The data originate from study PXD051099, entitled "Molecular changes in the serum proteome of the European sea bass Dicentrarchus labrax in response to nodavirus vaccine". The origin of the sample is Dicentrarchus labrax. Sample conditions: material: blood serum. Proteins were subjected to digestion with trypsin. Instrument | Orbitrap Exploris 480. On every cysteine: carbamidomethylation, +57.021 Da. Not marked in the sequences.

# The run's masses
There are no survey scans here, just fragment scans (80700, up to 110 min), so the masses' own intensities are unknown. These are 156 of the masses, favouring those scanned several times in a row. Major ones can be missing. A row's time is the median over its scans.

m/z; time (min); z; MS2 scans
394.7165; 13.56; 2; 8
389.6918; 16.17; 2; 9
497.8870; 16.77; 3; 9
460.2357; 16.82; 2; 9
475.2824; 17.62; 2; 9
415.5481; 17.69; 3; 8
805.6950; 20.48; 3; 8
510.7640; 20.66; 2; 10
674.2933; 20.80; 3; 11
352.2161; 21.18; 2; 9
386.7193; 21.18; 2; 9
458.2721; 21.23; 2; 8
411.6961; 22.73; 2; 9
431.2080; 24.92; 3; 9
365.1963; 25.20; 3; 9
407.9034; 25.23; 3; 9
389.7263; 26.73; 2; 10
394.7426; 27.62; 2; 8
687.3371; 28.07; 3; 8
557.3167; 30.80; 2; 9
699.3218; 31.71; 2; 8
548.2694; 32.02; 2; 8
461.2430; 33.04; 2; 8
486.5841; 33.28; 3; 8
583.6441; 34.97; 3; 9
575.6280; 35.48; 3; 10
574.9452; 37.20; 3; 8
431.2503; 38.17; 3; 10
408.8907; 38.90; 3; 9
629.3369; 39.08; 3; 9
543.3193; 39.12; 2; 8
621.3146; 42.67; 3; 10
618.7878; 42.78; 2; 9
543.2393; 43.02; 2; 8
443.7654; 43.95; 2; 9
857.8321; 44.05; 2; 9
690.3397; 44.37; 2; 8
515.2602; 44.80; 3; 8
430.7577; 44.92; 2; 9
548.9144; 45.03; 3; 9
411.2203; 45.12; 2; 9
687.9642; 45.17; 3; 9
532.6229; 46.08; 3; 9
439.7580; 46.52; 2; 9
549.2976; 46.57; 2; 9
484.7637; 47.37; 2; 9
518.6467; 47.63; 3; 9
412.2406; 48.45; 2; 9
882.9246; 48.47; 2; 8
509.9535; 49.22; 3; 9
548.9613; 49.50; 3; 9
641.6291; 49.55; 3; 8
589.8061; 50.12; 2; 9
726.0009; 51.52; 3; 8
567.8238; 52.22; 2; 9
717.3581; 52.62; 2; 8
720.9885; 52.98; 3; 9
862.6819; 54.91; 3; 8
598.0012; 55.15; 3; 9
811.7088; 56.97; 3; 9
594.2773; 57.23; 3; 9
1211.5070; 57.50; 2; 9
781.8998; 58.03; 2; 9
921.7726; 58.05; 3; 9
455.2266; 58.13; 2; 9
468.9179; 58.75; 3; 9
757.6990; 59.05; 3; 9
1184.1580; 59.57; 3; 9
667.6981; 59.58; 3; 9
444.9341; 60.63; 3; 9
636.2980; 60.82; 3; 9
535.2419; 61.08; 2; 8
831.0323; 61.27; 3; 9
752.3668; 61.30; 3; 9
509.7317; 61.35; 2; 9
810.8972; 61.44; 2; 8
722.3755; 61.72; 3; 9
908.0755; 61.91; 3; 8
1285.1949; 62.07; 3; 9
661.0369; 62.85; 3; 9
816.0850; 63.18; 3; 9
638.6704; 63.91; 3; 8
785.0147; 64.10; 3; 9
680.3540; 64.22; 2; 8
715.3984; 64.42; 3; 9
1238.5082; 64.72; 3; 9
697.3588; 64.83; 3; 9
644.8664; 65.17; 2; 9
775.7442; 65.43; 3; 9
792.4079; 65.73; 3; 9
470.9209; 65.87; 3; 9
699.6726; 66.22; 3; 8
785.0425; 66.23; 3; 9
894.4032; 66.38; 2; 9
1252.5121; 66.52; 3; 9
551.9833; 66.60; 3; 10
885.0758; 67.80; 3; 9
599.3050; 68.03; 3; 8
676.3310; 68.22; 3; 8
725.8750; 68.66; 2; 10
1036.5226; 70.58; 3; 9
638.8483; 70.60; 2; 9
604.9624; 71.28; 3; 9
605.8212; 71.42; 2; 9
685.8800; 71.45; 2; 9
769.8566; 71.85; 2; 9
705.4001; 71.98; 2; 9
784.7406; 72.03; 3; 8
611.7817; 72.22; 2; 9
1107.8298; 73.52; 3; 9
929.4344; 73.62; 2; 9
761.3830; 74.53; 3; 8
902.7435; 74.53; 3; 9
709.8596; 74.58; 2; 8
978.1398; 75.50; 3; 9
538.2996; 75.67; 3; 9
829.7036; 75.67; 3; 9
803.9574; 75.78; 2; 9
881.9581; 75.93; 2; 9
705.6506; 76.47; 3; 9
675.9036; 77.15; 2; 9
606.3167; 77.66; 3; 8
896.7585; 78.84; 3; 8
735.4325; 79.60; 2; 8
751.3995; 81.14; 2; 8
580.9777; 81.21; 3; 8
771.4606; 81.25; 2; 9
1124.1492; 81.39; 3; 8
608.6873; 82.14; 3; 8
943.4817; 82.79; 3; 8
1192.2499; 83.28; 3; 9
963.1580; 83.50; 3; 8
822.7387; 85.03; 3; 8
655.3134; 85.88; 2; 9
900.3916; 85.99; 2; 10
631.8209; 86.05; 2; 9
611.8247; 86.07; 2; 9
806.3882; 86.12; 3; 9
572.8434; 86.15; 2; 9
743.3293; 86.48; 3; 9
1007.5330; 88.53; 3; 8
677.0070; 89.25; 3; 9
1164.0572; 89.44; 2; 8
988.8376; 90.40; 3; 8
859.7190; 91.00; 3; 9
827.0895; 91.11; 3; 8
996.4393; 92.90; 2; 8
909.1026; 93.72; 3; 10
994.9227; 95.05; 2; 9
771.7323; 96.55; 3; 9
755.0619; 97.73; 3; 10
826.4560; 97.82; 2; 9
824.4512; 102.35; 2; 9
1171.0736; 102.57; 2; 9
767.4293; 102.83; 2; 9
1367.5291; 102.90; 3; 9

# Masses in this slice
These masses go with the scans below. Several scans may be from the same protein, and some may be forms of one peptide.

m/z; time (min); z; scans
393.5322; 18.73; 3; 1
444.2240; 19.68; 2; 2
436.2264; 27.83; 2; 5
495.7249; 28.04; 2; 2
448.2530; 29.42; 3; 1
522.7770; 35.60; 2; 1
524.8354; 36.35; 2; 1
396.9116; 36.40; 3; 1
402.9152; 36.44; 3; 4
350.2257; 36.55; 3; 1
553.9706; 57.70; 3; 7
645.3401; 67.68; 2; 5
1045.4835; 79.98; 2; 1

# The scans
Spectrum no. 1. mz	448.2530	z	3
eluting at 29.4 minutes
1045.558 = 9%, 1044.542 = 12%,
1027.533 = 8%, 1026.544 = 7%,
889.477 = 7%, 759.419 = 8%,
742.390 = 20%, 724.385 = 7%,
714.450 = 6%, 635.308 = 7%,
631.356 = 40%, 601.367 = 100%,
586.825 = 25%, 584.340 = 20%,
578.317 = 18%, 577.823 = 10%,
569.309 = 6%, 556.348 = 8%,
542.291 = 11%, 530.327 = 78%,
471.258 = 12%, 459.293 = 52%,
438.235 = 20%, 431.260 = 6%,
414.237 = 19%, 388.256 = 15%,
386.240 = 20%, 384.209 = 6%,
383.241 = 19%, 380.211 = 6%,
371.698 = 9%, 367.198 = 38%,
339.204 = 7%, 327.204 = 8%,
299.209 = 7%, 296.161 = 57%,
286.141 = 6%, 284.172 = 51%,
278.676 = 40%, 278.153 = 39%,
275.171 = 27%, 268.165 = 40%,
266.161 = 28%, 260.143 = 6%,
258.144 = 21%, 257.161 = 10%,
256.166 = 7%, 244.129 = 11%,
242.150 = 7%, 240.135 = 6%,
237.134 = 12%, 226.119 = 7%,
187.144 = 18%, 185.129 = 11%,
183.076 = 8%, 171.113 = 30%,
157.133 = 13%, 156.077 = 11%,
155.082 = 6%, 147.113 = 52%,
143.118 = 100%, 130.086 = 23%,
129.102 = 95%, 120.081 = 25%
ID: AVKDGLQTFVHK
Estimated confidence: 99%
Protein: N-acetylmuramoyl-L-alanine amidase (pglyrp2, A0A8P4G1N3)
Matched peaks: imm F = 120.081, y1-H2O = 129.102, y1-NH3 = 130.086, a2 = 143.118, y1 = 147.113, b2 = 171.113, y2-H2O = 266.161, y2 = 284.172, internal-DGL = 286.141, b3 = 299.209, y6-NH3 2+ = 371.698, y6 2+ = 380.211, y3 = 383.241, a4 = 386.240, b4 = 414.237, b5 = 471.258, a6 = 556.348, y10-H2O 2+ = 577.823, y10-NH3 2+ = 578.317, b6 = 584.340, y10 2+ = 586.825, y5 = 631.356, y6-NH3 = 742.390, y6 = 759.419, y9-H2O = 1026.544, y9-NH3 = 1027.533, y9 = 1044.542

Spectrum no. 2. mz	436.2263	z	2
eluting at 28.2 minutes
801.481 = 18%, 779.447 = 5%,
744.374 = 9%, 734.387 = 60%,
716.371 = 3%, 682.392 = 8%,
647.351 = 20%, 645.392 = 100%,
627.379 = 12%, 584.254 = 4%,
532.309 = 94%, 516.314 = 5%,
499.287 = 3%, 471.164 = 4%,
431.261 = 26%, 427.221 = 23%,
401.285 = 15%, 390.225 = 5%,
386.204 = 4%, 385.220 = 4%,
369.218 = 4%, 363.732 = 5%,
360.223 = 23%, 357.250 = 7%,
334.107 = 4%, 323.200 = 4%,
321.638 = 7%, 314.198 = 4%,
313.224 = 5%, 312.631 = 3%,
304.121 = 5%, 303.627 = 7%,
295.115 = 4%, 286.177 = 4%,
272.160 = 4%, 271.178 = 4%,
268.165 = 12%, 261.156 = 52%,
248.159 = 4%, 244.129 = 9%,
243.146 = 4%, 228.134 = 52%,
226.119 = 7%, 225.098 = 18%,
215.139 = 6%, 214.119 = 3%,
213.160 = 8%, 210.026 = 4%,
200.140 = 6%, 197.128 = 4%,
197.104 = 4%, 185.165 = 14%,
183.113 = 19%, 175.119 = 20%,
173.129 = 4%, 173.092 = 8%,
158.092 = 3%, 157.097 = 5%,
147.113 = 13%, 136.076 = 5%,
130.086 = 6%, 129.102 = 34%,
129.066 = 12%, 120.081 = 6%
ID: HSMDLLR
Estimated confidence: 99%
Protein: N-acetylmuramoyl-L-alanine amidase (pglyrp2, A0A8P4G1N3)
Matched peaks: y1-NH3 = 158.092, y1 = 175.119, a2 = 197.104, b2 = 225.098, y2-NH3 = 271.178, internal-SMD = 334.107, y3 = 401.285, precursor-H2O 2+ = 427.221, b4 = 471.164, y4-NH3 = 499.287, y4 = 516.314, b5 = 584.254, y5 = 647.351, y6-H2O = 716.371, y6 = 734.387
Probable co-eluting peptide: AGVLTAVNK, 2+, precursor 436.76. Ions: b2 = 129.066, y1 = 147.113, b3 = 228.134, y2 = 261.156, y3 = 360.223, y4 = 431.261, y5 = 532.309, y6 = 645.392, y8 = 801.481

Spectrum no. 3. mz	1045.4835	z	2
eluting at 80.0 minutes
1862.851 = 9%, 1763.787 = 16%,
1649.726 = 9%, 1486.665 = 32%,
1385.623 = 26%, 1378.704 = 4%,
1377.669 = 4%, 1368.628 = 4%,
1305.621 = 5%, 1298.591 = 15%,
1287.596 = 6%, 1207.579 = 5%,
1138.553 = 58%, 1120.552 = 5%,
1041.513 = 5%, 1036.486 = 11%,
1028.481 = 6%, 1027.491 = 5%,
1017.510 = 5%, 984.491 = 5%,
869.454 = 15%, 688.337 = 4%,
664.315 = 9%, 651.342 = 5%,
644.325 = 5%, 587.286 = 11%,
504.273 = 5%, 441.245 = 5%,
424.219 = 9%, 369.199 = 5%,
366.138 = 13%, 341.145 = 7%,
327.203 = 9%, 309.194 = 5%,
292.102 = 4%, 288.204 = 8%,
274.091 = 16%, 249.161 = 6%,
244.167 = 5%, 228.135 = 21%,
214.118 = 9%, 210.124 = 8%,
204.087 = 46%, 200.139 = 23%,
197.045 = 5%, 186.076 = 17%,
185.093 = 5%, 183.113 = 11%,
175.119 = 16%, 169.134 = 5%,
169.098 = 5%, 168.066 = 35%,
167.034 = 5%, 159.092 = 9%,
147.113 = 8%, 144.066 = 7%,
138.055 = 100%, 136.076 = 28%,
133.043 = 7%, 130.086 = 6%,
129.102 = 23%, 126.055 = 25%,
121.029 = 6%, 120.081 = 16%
ID: QVVNYTSCPGDAFFSEIR
Estimated confidence: 99%
Protein: N-acetylmuramoyl-L-alanine amidase (pglyrp2, A0A8P4G1N3)
Matched peaks: imm F = 120.081, imm C(cam) = 133.043, imm Y = 136.076, y1 = 175.119, a2 = 200.139, b2-H2O = 210.124, internal-VN = 214.118, b2 = 228.135, y2 = 288.204, b3-H2O = 309.194, b3 = 327.203, internal-PGDA = 341.145, b4-NH3 = 424.219, b4 = 441.245, y4 = 504.273, b5-NH3 = 587.286, y5 = 651.342, b6-NH3 = 688.337, y7 = 869.454, y8 = 984.491, precursor-H2O 2+ = 1036.486, y9 = 1041.513, y10-H2O = 1120.552, y10 = 1138.553, y11 = 1298.591, y12 = 1385.623, y13 = 1486.665, y14 = 1649.726, y15 = 1763.787, y16 = 1862.851

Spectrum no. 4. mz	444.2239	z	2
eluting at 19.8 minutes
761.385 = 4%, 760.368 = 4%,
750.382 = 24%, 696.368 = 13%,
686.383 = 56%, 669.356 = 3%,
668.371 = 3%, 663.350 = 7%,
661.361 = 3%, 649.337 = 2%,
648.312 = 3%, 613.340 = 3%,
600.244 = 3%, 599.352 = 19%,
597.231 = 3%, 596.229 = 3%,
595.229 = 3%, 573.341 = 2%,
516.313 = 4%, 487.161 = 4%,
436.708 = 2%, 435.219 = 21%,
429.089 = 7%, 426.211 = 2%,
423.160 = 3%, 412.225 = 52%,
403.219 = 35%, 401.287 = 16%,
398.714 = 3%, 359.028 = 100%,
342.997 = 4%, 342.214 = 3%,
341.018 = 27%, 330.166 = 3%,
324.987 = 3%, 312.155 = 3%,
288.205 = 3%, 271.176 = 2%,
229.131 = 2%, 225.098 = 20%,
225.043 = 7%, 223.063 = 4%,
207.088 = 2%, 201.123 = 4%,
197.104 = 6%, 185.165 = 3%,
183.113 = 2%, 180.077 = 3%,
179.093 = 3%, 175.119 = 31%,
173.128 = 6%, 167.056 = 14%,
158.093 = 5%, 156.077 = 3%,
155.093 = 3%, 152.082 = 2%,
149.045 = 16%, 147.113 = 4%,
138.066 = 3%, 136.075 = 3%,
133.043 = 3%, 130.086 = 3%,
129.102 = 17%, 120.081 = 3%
Compared with scan 2, this peptide measures about 16.00 Da heavier. The peaks in common include that scan's b2, y1, y3 and y4. Moved by the same mass: that scan's b4 to 487.161, b5 to 600.244, y5 to 663.350, y6 to 750.382.
ID: HSM(ox)DLLR
Estimated confidence: 99%
Protein: N-acetylmuramoyl-L-alanine amidase (pglyrp2, A0A8P4G1N3)
Matched peaks: y1-NH3 = 158.093, y1 = 175.119, a2 = 197.104, b2-H2O = 207.088, b2 = 225.098, y2-NH3 = 271.176, y2 = 288.205, y3 = 401.287, precursor-CH4SO 2+ = 412.225, b4-CH4SO = 423.160, precursor-H2O 2+ = 435.219, b4 = 487.161, y4 = 516.313, y5-CH4SO = 599.352, b5 = 600.244, y5 = 663.350, y6-CH4SO = 686.383, y6 = 750.382

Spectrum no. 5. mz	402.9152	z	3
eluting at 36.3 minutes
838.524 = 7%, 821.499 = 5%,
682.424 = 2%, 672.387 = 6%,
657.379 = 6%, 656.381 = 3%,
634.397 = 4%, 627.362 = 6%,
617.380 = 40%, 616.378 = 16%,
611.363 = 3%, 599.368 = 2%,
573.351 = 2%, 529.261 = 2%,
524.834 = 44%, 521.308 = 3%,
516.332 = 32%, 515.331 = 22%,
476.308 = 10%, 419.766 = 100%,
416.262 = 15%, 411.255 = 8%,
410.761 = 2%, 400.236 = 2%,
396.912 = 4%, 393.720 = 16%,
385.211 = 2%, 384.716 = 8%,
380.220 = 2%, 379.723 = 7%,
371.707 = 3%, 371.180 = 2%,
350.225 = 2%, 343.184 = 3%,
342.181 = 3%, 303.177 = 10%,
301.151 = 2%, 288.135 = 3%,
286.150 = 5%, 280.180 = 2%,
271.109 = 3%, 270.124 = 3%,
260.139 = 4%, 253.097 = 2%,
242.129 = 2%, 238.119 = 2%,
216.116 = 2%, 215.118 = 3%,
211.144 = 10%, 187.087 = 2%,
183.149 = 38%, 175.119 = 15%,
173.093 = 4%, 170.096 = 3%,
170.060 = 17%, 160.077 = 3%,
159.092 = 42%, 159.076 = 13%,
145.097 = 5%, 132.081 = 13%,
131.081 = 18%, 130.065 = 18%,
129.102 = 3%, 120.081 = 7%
ID: GTPIPLSRPLR
Estimated confidence: 90%
Protein: N-acetylmuramoyl-L-alanine amidase (pglyrp2, A0A8P4G1N3)
Matched peaks: a2 = 131.081, b2 = 159.076, y1 = 175.119, internal-PI-CO = 183.149, internal-PI = 211.144, b3-H2O = 238.119, y9 3+ = 350.225, precursor-H2O 3+ = 396.912, y7-H2O 2+ = 410.761, y7-NH3 2+ = 411.255, y7 2+ = 419.766, y8 2+ = 476.308, y9 2+ = 524.834, y5-NH3 = 611.363, y7-NH3 = 821.499, y7 = 838.524

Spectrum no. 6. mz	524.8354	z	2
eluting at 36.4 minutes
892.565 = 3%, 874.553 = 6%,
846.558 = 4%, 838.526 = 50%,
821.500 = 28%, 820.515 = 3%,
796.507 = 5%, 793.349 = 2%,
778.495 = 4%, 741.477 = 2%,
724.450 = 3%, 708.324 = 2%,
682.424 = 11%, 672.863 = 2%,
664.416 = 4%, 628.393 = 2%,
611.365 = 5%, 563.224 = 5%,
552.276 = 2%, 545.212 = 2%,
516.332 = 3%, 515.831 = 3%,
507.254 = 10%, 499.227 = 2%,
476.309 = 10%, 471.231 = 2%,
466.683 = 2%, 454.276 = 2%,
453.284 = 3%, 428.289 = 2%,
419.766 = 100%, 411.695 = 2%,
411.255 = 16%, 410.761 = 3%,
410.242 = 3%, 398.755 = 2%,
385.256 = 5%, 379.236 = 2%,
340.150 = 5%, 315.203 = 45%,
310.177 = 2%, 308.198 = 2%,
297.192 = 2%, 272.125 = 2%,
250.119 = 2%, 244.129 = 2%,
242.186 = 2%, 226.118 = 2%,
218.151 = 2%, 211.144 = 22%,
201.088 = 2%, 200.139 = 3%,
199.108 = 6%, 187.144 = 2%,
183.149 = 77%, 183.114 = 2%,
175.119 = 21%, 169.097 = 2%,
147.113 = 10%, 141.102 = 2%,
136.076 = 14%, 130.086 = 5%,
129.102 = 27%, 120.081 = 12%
Against scan 5, the neutral mass is about 158.07 Da lighter. Shared peaks include scan 5's y1, y7, y7 2+ and y8 2+.
ID: PIPLSRPLR
Estimated confidence: 99%
Protein: N-acetylmuramoyl-L-alanine amidase (pglyrp2, A0A8P4G1N3)
Matched peaks: y1 = 175.119, a2 = 183.149, b2 = 211.144, b3 = 308.198, y3 = 385.256, y7-H2O 2+ = 410.761, y7-NH3 2+ = 411.255, y7 2+ = 419.766, internal-PLSR = 454.276, y8 2+ = 476.309, precursor-H2O 2+ = 515.831, precursor-H2O 2+ isotope = 516.332, y5-NH3 = 611.365, y5 = 628.393, b6 = 664.416, y6-NH3 = 724.450, y6 = 741.477, y7-H2O = 820.515, y7-NH3 = 821.500, y7 = 838.526, a8 = 846.558, b8 = 874.553

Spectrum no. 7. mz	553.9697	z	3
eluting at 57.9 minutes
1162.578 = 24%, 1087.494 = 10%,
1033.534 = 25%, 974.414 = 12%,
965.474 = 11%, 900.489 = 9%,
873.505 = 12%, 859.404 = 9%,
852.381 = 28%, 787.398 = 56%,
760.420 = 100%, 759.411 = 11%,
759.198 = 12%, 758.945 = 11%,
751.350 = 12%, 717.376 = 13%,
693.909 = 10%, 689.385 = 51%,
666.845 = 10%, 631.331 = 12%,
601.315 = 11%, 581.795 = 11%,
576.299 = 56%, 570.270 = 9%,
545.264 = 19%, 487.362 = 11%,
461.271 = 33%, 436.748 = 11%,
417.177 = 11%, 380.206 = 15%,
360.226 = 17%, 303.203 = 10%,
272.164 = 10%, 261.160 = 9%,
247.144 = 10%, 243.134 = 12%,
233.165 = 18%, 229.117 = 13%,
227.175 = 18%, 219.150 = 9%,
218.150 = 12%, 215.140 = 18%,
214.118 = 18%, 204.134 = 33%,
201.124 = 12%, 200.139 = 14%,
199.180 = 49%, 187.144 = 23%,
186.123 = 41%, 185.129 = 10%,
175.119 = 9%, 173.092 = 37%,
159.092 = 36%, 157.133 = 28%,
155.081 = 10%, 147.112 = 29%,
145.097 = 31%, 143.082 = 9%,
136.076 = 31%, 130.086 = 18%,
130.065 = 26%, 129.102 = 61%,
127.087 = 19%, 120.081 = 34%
ID: LEKTEWIALDTGVGK
Estimated confidence: 99%
Protein: N-acetylmuramoyl-L-alanine amidase (pglyrp2, A0A8P4G1N3)
Matched peaks: y1-H2O = 129.102, y1-NH3 = 130.086, y1 = 147.112, imm W = 159.092, y2-H2O = 186.123, y2 = 204.134, internal-GVG = 214.118, a2 = 215.140, b2 = 243.134, y3 = 303.203, y4 = 360.226, internal-TEW = 417.177, y5 = 461.271, y6 = 576.299, b5 = 601.315, y7 = 689.385, y8 = 760.420, b6 = 787.398, y9 = 873.505, b7 = 900.489

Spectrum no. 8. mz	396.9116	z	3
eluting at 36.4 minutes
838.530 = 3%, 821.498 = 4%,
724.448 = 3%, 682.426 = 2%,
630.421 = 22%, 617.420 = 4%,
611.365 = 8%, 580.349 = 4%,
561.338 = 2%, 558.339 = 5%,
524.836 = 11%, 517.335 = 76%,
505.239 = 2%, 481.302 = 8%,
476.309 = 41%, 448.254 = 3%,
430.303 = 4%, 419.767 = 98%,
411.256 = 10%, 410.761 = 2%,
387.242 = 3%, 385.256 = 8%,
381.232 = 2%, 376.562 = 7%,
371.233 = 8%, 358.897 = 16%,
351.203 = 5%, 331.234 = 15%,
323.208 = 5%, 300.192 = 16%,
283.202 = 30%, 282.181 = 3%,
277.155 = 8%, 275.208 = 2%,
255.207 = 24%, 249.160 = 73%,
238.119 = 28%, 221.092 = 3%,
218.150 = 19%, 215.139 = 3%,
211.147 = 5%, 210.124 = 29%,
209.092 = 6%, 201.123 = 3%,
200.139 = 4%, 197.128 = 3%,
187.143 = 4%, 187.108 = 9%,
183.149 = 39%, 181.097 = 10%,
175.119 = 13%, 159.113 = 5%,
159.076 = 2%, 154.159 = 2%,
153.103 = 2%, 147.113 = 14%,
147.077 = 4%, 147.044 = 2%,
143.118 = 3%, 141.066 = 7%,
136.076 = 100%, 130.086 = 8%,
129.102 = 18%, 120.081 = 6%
Relative to scan 5, the neutral mass is about 18.01 Da lighter. The peaks in common include scan 5's y1, y7, y7 2+, y8 2+ and y9 2+. Shifted by that mass: scan 5's b2 to 141.066.
ID: GT(-h2o)PIPLSRPLR
Estimated confidence: 85%
Protein: N-acetylmuramoyl-L-alanine amidase (pglyrp2, A0A8P4G1N3)
Matched peaks: b2 = 141.066, y1 = 175.119, a3 = 210.124, b3 = 238.119, a4 = 323.208, b4 = 351.203, y3 = 385.256, y7-H2O 2+ = 410.761, y7-NH3 2+ = 411.256, y7 2+ = 419.767, b5 = 448.254, y8 2+ = 476.309, y9 2+ = 524.836, b6 = 561.338, y5-NH3 = 611.365, y6-NH3 = 724.448, y7-NH3 = 821.498, y7 = 838.530

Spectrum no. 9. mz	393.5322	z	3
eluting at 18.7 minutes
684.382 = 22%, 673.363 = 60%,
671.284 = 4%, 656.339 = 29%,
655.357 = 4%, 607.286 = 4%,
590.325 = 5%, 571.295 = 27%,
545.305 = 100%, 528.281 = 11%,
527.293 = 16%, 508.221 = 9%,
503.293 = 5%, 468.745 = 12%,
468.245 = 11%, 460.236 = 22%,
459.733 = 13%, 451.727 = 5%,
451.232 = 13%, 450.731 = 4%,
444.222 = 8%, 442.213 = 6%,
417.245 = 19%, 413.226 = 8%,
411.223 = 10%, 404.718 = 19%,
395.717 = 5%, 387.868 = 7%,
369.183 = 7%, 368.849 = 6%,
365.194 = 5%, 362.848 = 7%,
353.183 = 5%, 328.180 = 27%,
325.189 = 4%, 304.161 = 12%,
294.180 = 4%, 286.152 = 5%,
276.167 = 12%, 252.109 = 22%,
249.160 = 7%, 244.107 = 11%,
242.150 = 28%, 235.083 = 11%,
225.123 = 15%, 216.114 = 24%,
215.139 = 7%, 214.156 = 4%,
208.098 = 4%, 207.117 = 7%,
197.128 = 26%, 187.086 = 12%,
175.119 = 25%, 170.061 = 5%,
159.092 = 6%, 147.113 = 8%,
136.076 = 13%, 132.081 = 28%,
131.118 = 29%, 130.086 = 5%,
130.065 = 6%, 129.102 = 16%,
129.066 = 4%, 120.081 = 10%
ID: GWNHLGTHTR
Estimated confidence: 99%
Protein: N-acetylmuramoyl-L-alanine amidase (pglyrp2, A0A8P4G1N3)
Matched peaks: imm W = 159.092, y1 = 175.119, y3 2+ = 207.117, a2 = 216.114, b2 = 244.107, y2 = 276.167, y5 2+ = 286.152, internal-NHL = 365.194, y7 2+ = 411.223, y3 = 413.226, y8-NH3 2+ = 459.733, y8 2+ = 468.245, y8 2+ isotope = 468.745, y5 = 571.295, y6 = 684.382

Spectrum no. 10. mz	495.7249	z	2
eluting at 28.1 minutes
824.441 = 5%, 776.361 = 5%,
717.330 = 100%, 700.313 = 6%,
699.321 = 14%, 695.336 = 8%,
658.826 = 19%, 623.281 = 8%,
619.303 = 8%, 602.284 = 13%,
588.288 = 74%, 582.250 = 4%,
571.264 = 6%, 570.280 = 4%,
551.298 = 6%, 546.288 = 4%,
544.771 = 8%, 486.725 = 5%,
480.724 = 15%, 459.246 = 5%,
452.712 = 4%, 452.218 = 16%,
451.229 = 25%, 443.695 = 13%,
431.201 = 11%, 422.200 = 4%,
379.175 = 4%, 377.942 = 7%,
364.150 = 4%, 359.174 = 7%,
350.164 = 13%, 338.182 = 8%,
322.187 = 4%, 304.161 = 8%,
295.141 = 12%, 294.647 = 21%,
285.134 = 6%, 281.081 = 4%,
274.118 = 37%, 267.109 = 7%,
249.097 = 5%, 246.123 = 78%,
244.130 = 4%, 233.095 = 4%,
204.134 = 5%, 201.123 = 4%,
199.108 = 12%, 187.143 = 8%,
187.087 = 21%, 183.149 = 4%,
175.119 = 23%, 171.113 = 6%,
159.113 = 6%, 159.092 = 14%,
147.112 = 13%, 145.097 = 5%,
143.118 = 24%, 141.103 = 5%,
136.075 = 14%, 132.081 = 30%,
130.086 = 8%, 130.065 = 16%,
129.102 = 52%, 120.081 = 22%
ID: SWEHFRE
Estimated confidence: 99%
Protein: N-acetylmuramoyl-L-alanine amidase (pglyrp2, A0A8P4G1N3)
Matched peaks: imm F = 120.081, imm W = 159.092, a2 = 246.123, internal-EH-H2O = 249.097, internal-EH = 267.109, b2 = 274.118, internal-HF = 285.134, y4 2+ = 294.647, y2 = 304.161, y5-H2O 2+ = 350.164, b6 2+ = 422.200, y6-NH3 2+ = 443.695, y3 = 451.229, y4-H2O = 570.280, y4-NH3 = 571.264, y4 = 588.288, y5-H2O = 699.321, y5 = 717.330

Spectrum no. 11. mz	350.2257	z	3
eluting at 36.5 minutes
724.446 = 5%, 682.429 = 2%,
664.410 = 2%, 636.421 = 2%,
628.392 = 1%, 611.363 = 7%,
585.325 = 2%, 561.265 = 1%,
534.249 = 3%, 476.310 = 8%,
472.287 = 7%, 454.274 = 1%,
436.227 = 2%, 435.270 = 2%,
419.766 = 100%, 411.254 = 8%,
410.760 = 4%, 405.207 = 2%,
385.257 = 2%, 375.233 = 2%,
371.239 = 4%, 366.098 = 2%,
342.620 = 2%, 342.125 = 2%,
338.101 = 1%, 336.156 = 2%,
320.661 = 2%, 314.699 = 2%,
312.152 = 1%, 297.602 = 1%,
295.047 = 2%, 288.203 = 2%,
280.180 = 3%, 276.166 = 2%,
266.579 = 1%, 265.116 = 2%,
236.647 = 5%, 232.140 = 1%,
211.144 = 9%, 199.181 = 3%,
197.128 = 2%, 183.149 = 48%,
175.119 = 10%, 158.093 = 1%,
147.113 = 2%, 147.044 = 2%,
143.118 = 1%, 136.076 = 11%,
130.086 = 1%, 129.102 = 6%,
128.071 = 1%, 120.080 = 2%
The same neutral mass as scan 6, at another charge and at about the same time. Recurring here: scan 6's b2, b6, y1, y3, y5, y7 2+ and y8 2+.
ID: PIPLSRPLR
Estimated confidence: 95%
Protein: N-acetylmuramoyl-L-alanine amidase (pglyrp2, A0A8P4G1N3)
Matched peaks: y1-NH3 = 158.093, y1 = 175.119, a2 = 183.149, b2 = 211.144, y7 3+ = 280.180, y2 = 288.203, y5 2+ = 314.699, y6 2+ = 371.239, y3 = 385.257, y7-H2O 2+ = 410.760, y7-NH3 2+ = 411.254, y7 2+ = 419.766, internal-PLSR = 454.274, y8 2+ = 476.310, y5-NH3 = 611.363, y5 = 628.392, a6 = 636.421, b6 = 664.410, y6-NH3 = 724.446

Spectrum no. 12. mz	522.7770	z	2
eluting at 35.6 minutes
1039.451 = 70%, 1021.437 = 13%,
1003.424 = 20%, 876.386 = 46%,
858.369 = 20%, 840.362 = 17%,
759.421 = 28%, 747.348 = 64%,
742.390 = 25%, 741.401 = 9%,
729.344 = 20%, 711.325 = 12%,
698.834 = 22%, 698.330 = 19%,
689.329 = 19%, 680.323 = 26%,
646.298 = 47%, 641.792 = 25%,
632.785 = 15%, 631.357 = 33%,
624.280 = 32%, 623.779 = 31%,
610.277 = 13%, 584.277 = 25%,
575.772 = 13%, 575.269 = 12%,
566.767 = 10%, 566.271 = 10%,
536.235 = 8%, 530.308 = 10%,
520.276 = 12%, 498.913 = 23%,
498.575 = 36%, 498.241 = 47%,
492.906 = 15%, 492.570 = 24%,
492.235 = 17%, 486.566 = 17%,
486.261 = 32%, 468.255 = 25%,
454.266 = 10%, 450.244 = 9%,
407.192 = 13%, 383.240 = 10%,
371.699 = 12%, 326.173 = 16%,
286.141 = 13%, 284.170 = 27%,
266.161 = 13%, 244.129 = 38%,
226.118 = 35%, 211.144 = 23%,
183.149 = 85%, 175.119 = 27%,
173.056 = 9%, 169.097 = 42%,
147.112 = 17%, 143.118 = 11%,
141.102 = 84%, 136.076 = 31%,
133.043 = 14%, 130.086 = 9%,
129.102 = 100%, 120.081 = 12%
Against scan 1, the neutral mass is about 298.20 Da lighter. Recurring here: scan 1's y1, y2, y3, y5 and y6. Moved by the same mass: that scan's b5 to 173.056 (b2 here), b6 to 286.141 (b3 here).
ID: DGLQTFVHK
Estimated confidence: 90%
Protein: N-acetylmuramoyl-L-alanine amidase (pglyrp2, A0A8P4G1N3)
Matched peaks: imm F = 120.081, y1-H2O = 129.102, y1-NH3 = 130.086, y1 = 147.112, b2 = 173.056, y2-H2O = 266.161, y2 = 284.170, b3 = 286.141, y6-NH3 2+ = 371.699, y3 = 383.240, y4 = 530.308, y5 = 631.357, y6-H2O = 741.401, y6-NH3 = 742.390, y6 = 759.421

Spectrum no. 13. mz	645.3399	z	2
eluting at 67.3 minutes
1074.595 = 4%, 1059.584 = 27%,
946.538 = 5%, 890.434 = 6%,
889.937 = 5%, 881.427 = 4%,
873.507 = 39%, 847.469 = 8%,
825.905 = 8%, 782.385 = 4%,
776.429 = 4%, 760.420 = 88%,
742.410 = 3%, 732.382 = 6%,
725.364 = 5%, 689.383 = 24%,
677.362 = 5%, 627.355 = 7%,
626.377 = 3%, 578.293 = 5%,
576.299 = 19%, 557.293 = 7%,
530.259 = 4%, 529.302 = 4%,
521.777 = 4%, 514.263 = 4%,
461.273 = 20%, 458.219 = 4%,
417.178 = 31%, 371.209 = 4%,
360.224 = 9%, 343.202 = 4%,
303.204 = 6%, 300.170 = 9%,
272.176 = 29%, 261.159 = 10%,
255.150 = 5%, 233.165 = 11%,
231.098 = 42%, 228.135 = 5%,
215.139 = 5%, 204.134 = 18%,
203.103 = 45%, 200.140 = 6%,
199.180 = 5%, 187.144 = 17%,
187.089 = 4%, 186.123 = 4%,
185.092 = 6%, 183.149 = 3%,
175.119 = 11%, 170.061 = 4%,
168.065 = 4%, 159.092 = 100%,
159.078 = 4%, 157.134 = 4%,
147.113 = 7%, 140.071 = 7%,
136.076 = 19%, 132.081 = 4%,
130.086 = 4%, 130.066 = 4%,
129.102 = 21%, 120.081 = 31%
Relative to scan 7, this peptide measures about 370.22 Da lighter. Recurring here: scan 7's y2, y3, y4, y5, y6, y7, y8 and y9. Moved by the same mass: that scan's b5 to 231.098 (b2 here), b6 to 417.178 (b3 here), b7 to 530.259 (b4 here).
ID: TEWIALDTGVGK
Estimated confidence: 99%
Protein: N-acetylmuramoyl-L-alanine amidase (pglyrp2, A0A8P4G1N3)
Matched peaks: y1-H2O = 129.102, y1-NH3 = 130.086, y1 = 147.113, internal-TG = 159.078, imm W = 159.092, y2-H2O = 186.123, a2 = 203.103, y2 = 204.134, b2 = 231.098, internal-WI-CO = 272.176, internal-WI = 300.170, y3 = 303.204, y4 = 360.224, internal-WIA = 371.209, b3 = 417.178, y5 = 461.273, y10-NH3 2+ = 521.777, b4 = 530.259, y6 = 576.299, y7 = 689.383, y8-H2O = 742.410, y8 = 760.420, y9 = 873.507, y10 = 1059.584
Probable co-eluting peptide: TIQVAVVSWGTK, 2+, precursor 644.87. Ions: b2 = 215.139, y5 = 578.293, y6 = 677.362, y7 = 776.429, y8 = 847.469, y9 = 946.538, y10 = 1074.595

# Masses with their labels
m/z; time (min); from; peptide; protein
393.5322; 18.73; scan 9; GWNHLGTHTR; pglyrp2
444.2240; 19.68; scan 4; HSM(ox)DLLR; pglyrp2
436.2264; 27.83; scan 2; HSMDLLR; pglyrp2
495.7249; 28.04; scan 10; SWEHFRE; pglyrp2
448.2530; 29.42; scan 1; AVKDGLQTFVHK; pglyrp2
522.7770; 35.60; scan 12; DGLQTFVHK; pglyrp2
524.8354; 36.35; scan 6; PIPLSRPLR; pglyrp2
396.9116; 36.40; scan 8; GT(-h2o)PIPLSRPLR; pglyrp2
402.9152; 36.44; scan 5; GTPIPLSRPLR; pglyrp2
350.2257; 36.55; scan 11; PIPLSRPLR; pglyrp2
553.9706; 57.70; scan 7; LEKTEWIALDTGVGK; pglyrp2
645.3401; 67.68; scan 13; TEWIALDTGVGK; pglyrp2
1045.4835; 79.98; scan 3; QVVNYTSCPGDAFFSEIR; pglyrp2

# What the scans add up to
- Scans 1, 2, 3, 4, 5, 6, 7, 8, 9, 10, 11, 12 and 13: 10 peptides of N-acetylmuramoyl-L-alanine amidase (pglyrp2, A0A8P4G1N3). These scans cover residues 286-312, 332-342, 399-408, 431-437 and 461-485 of its 485 residues.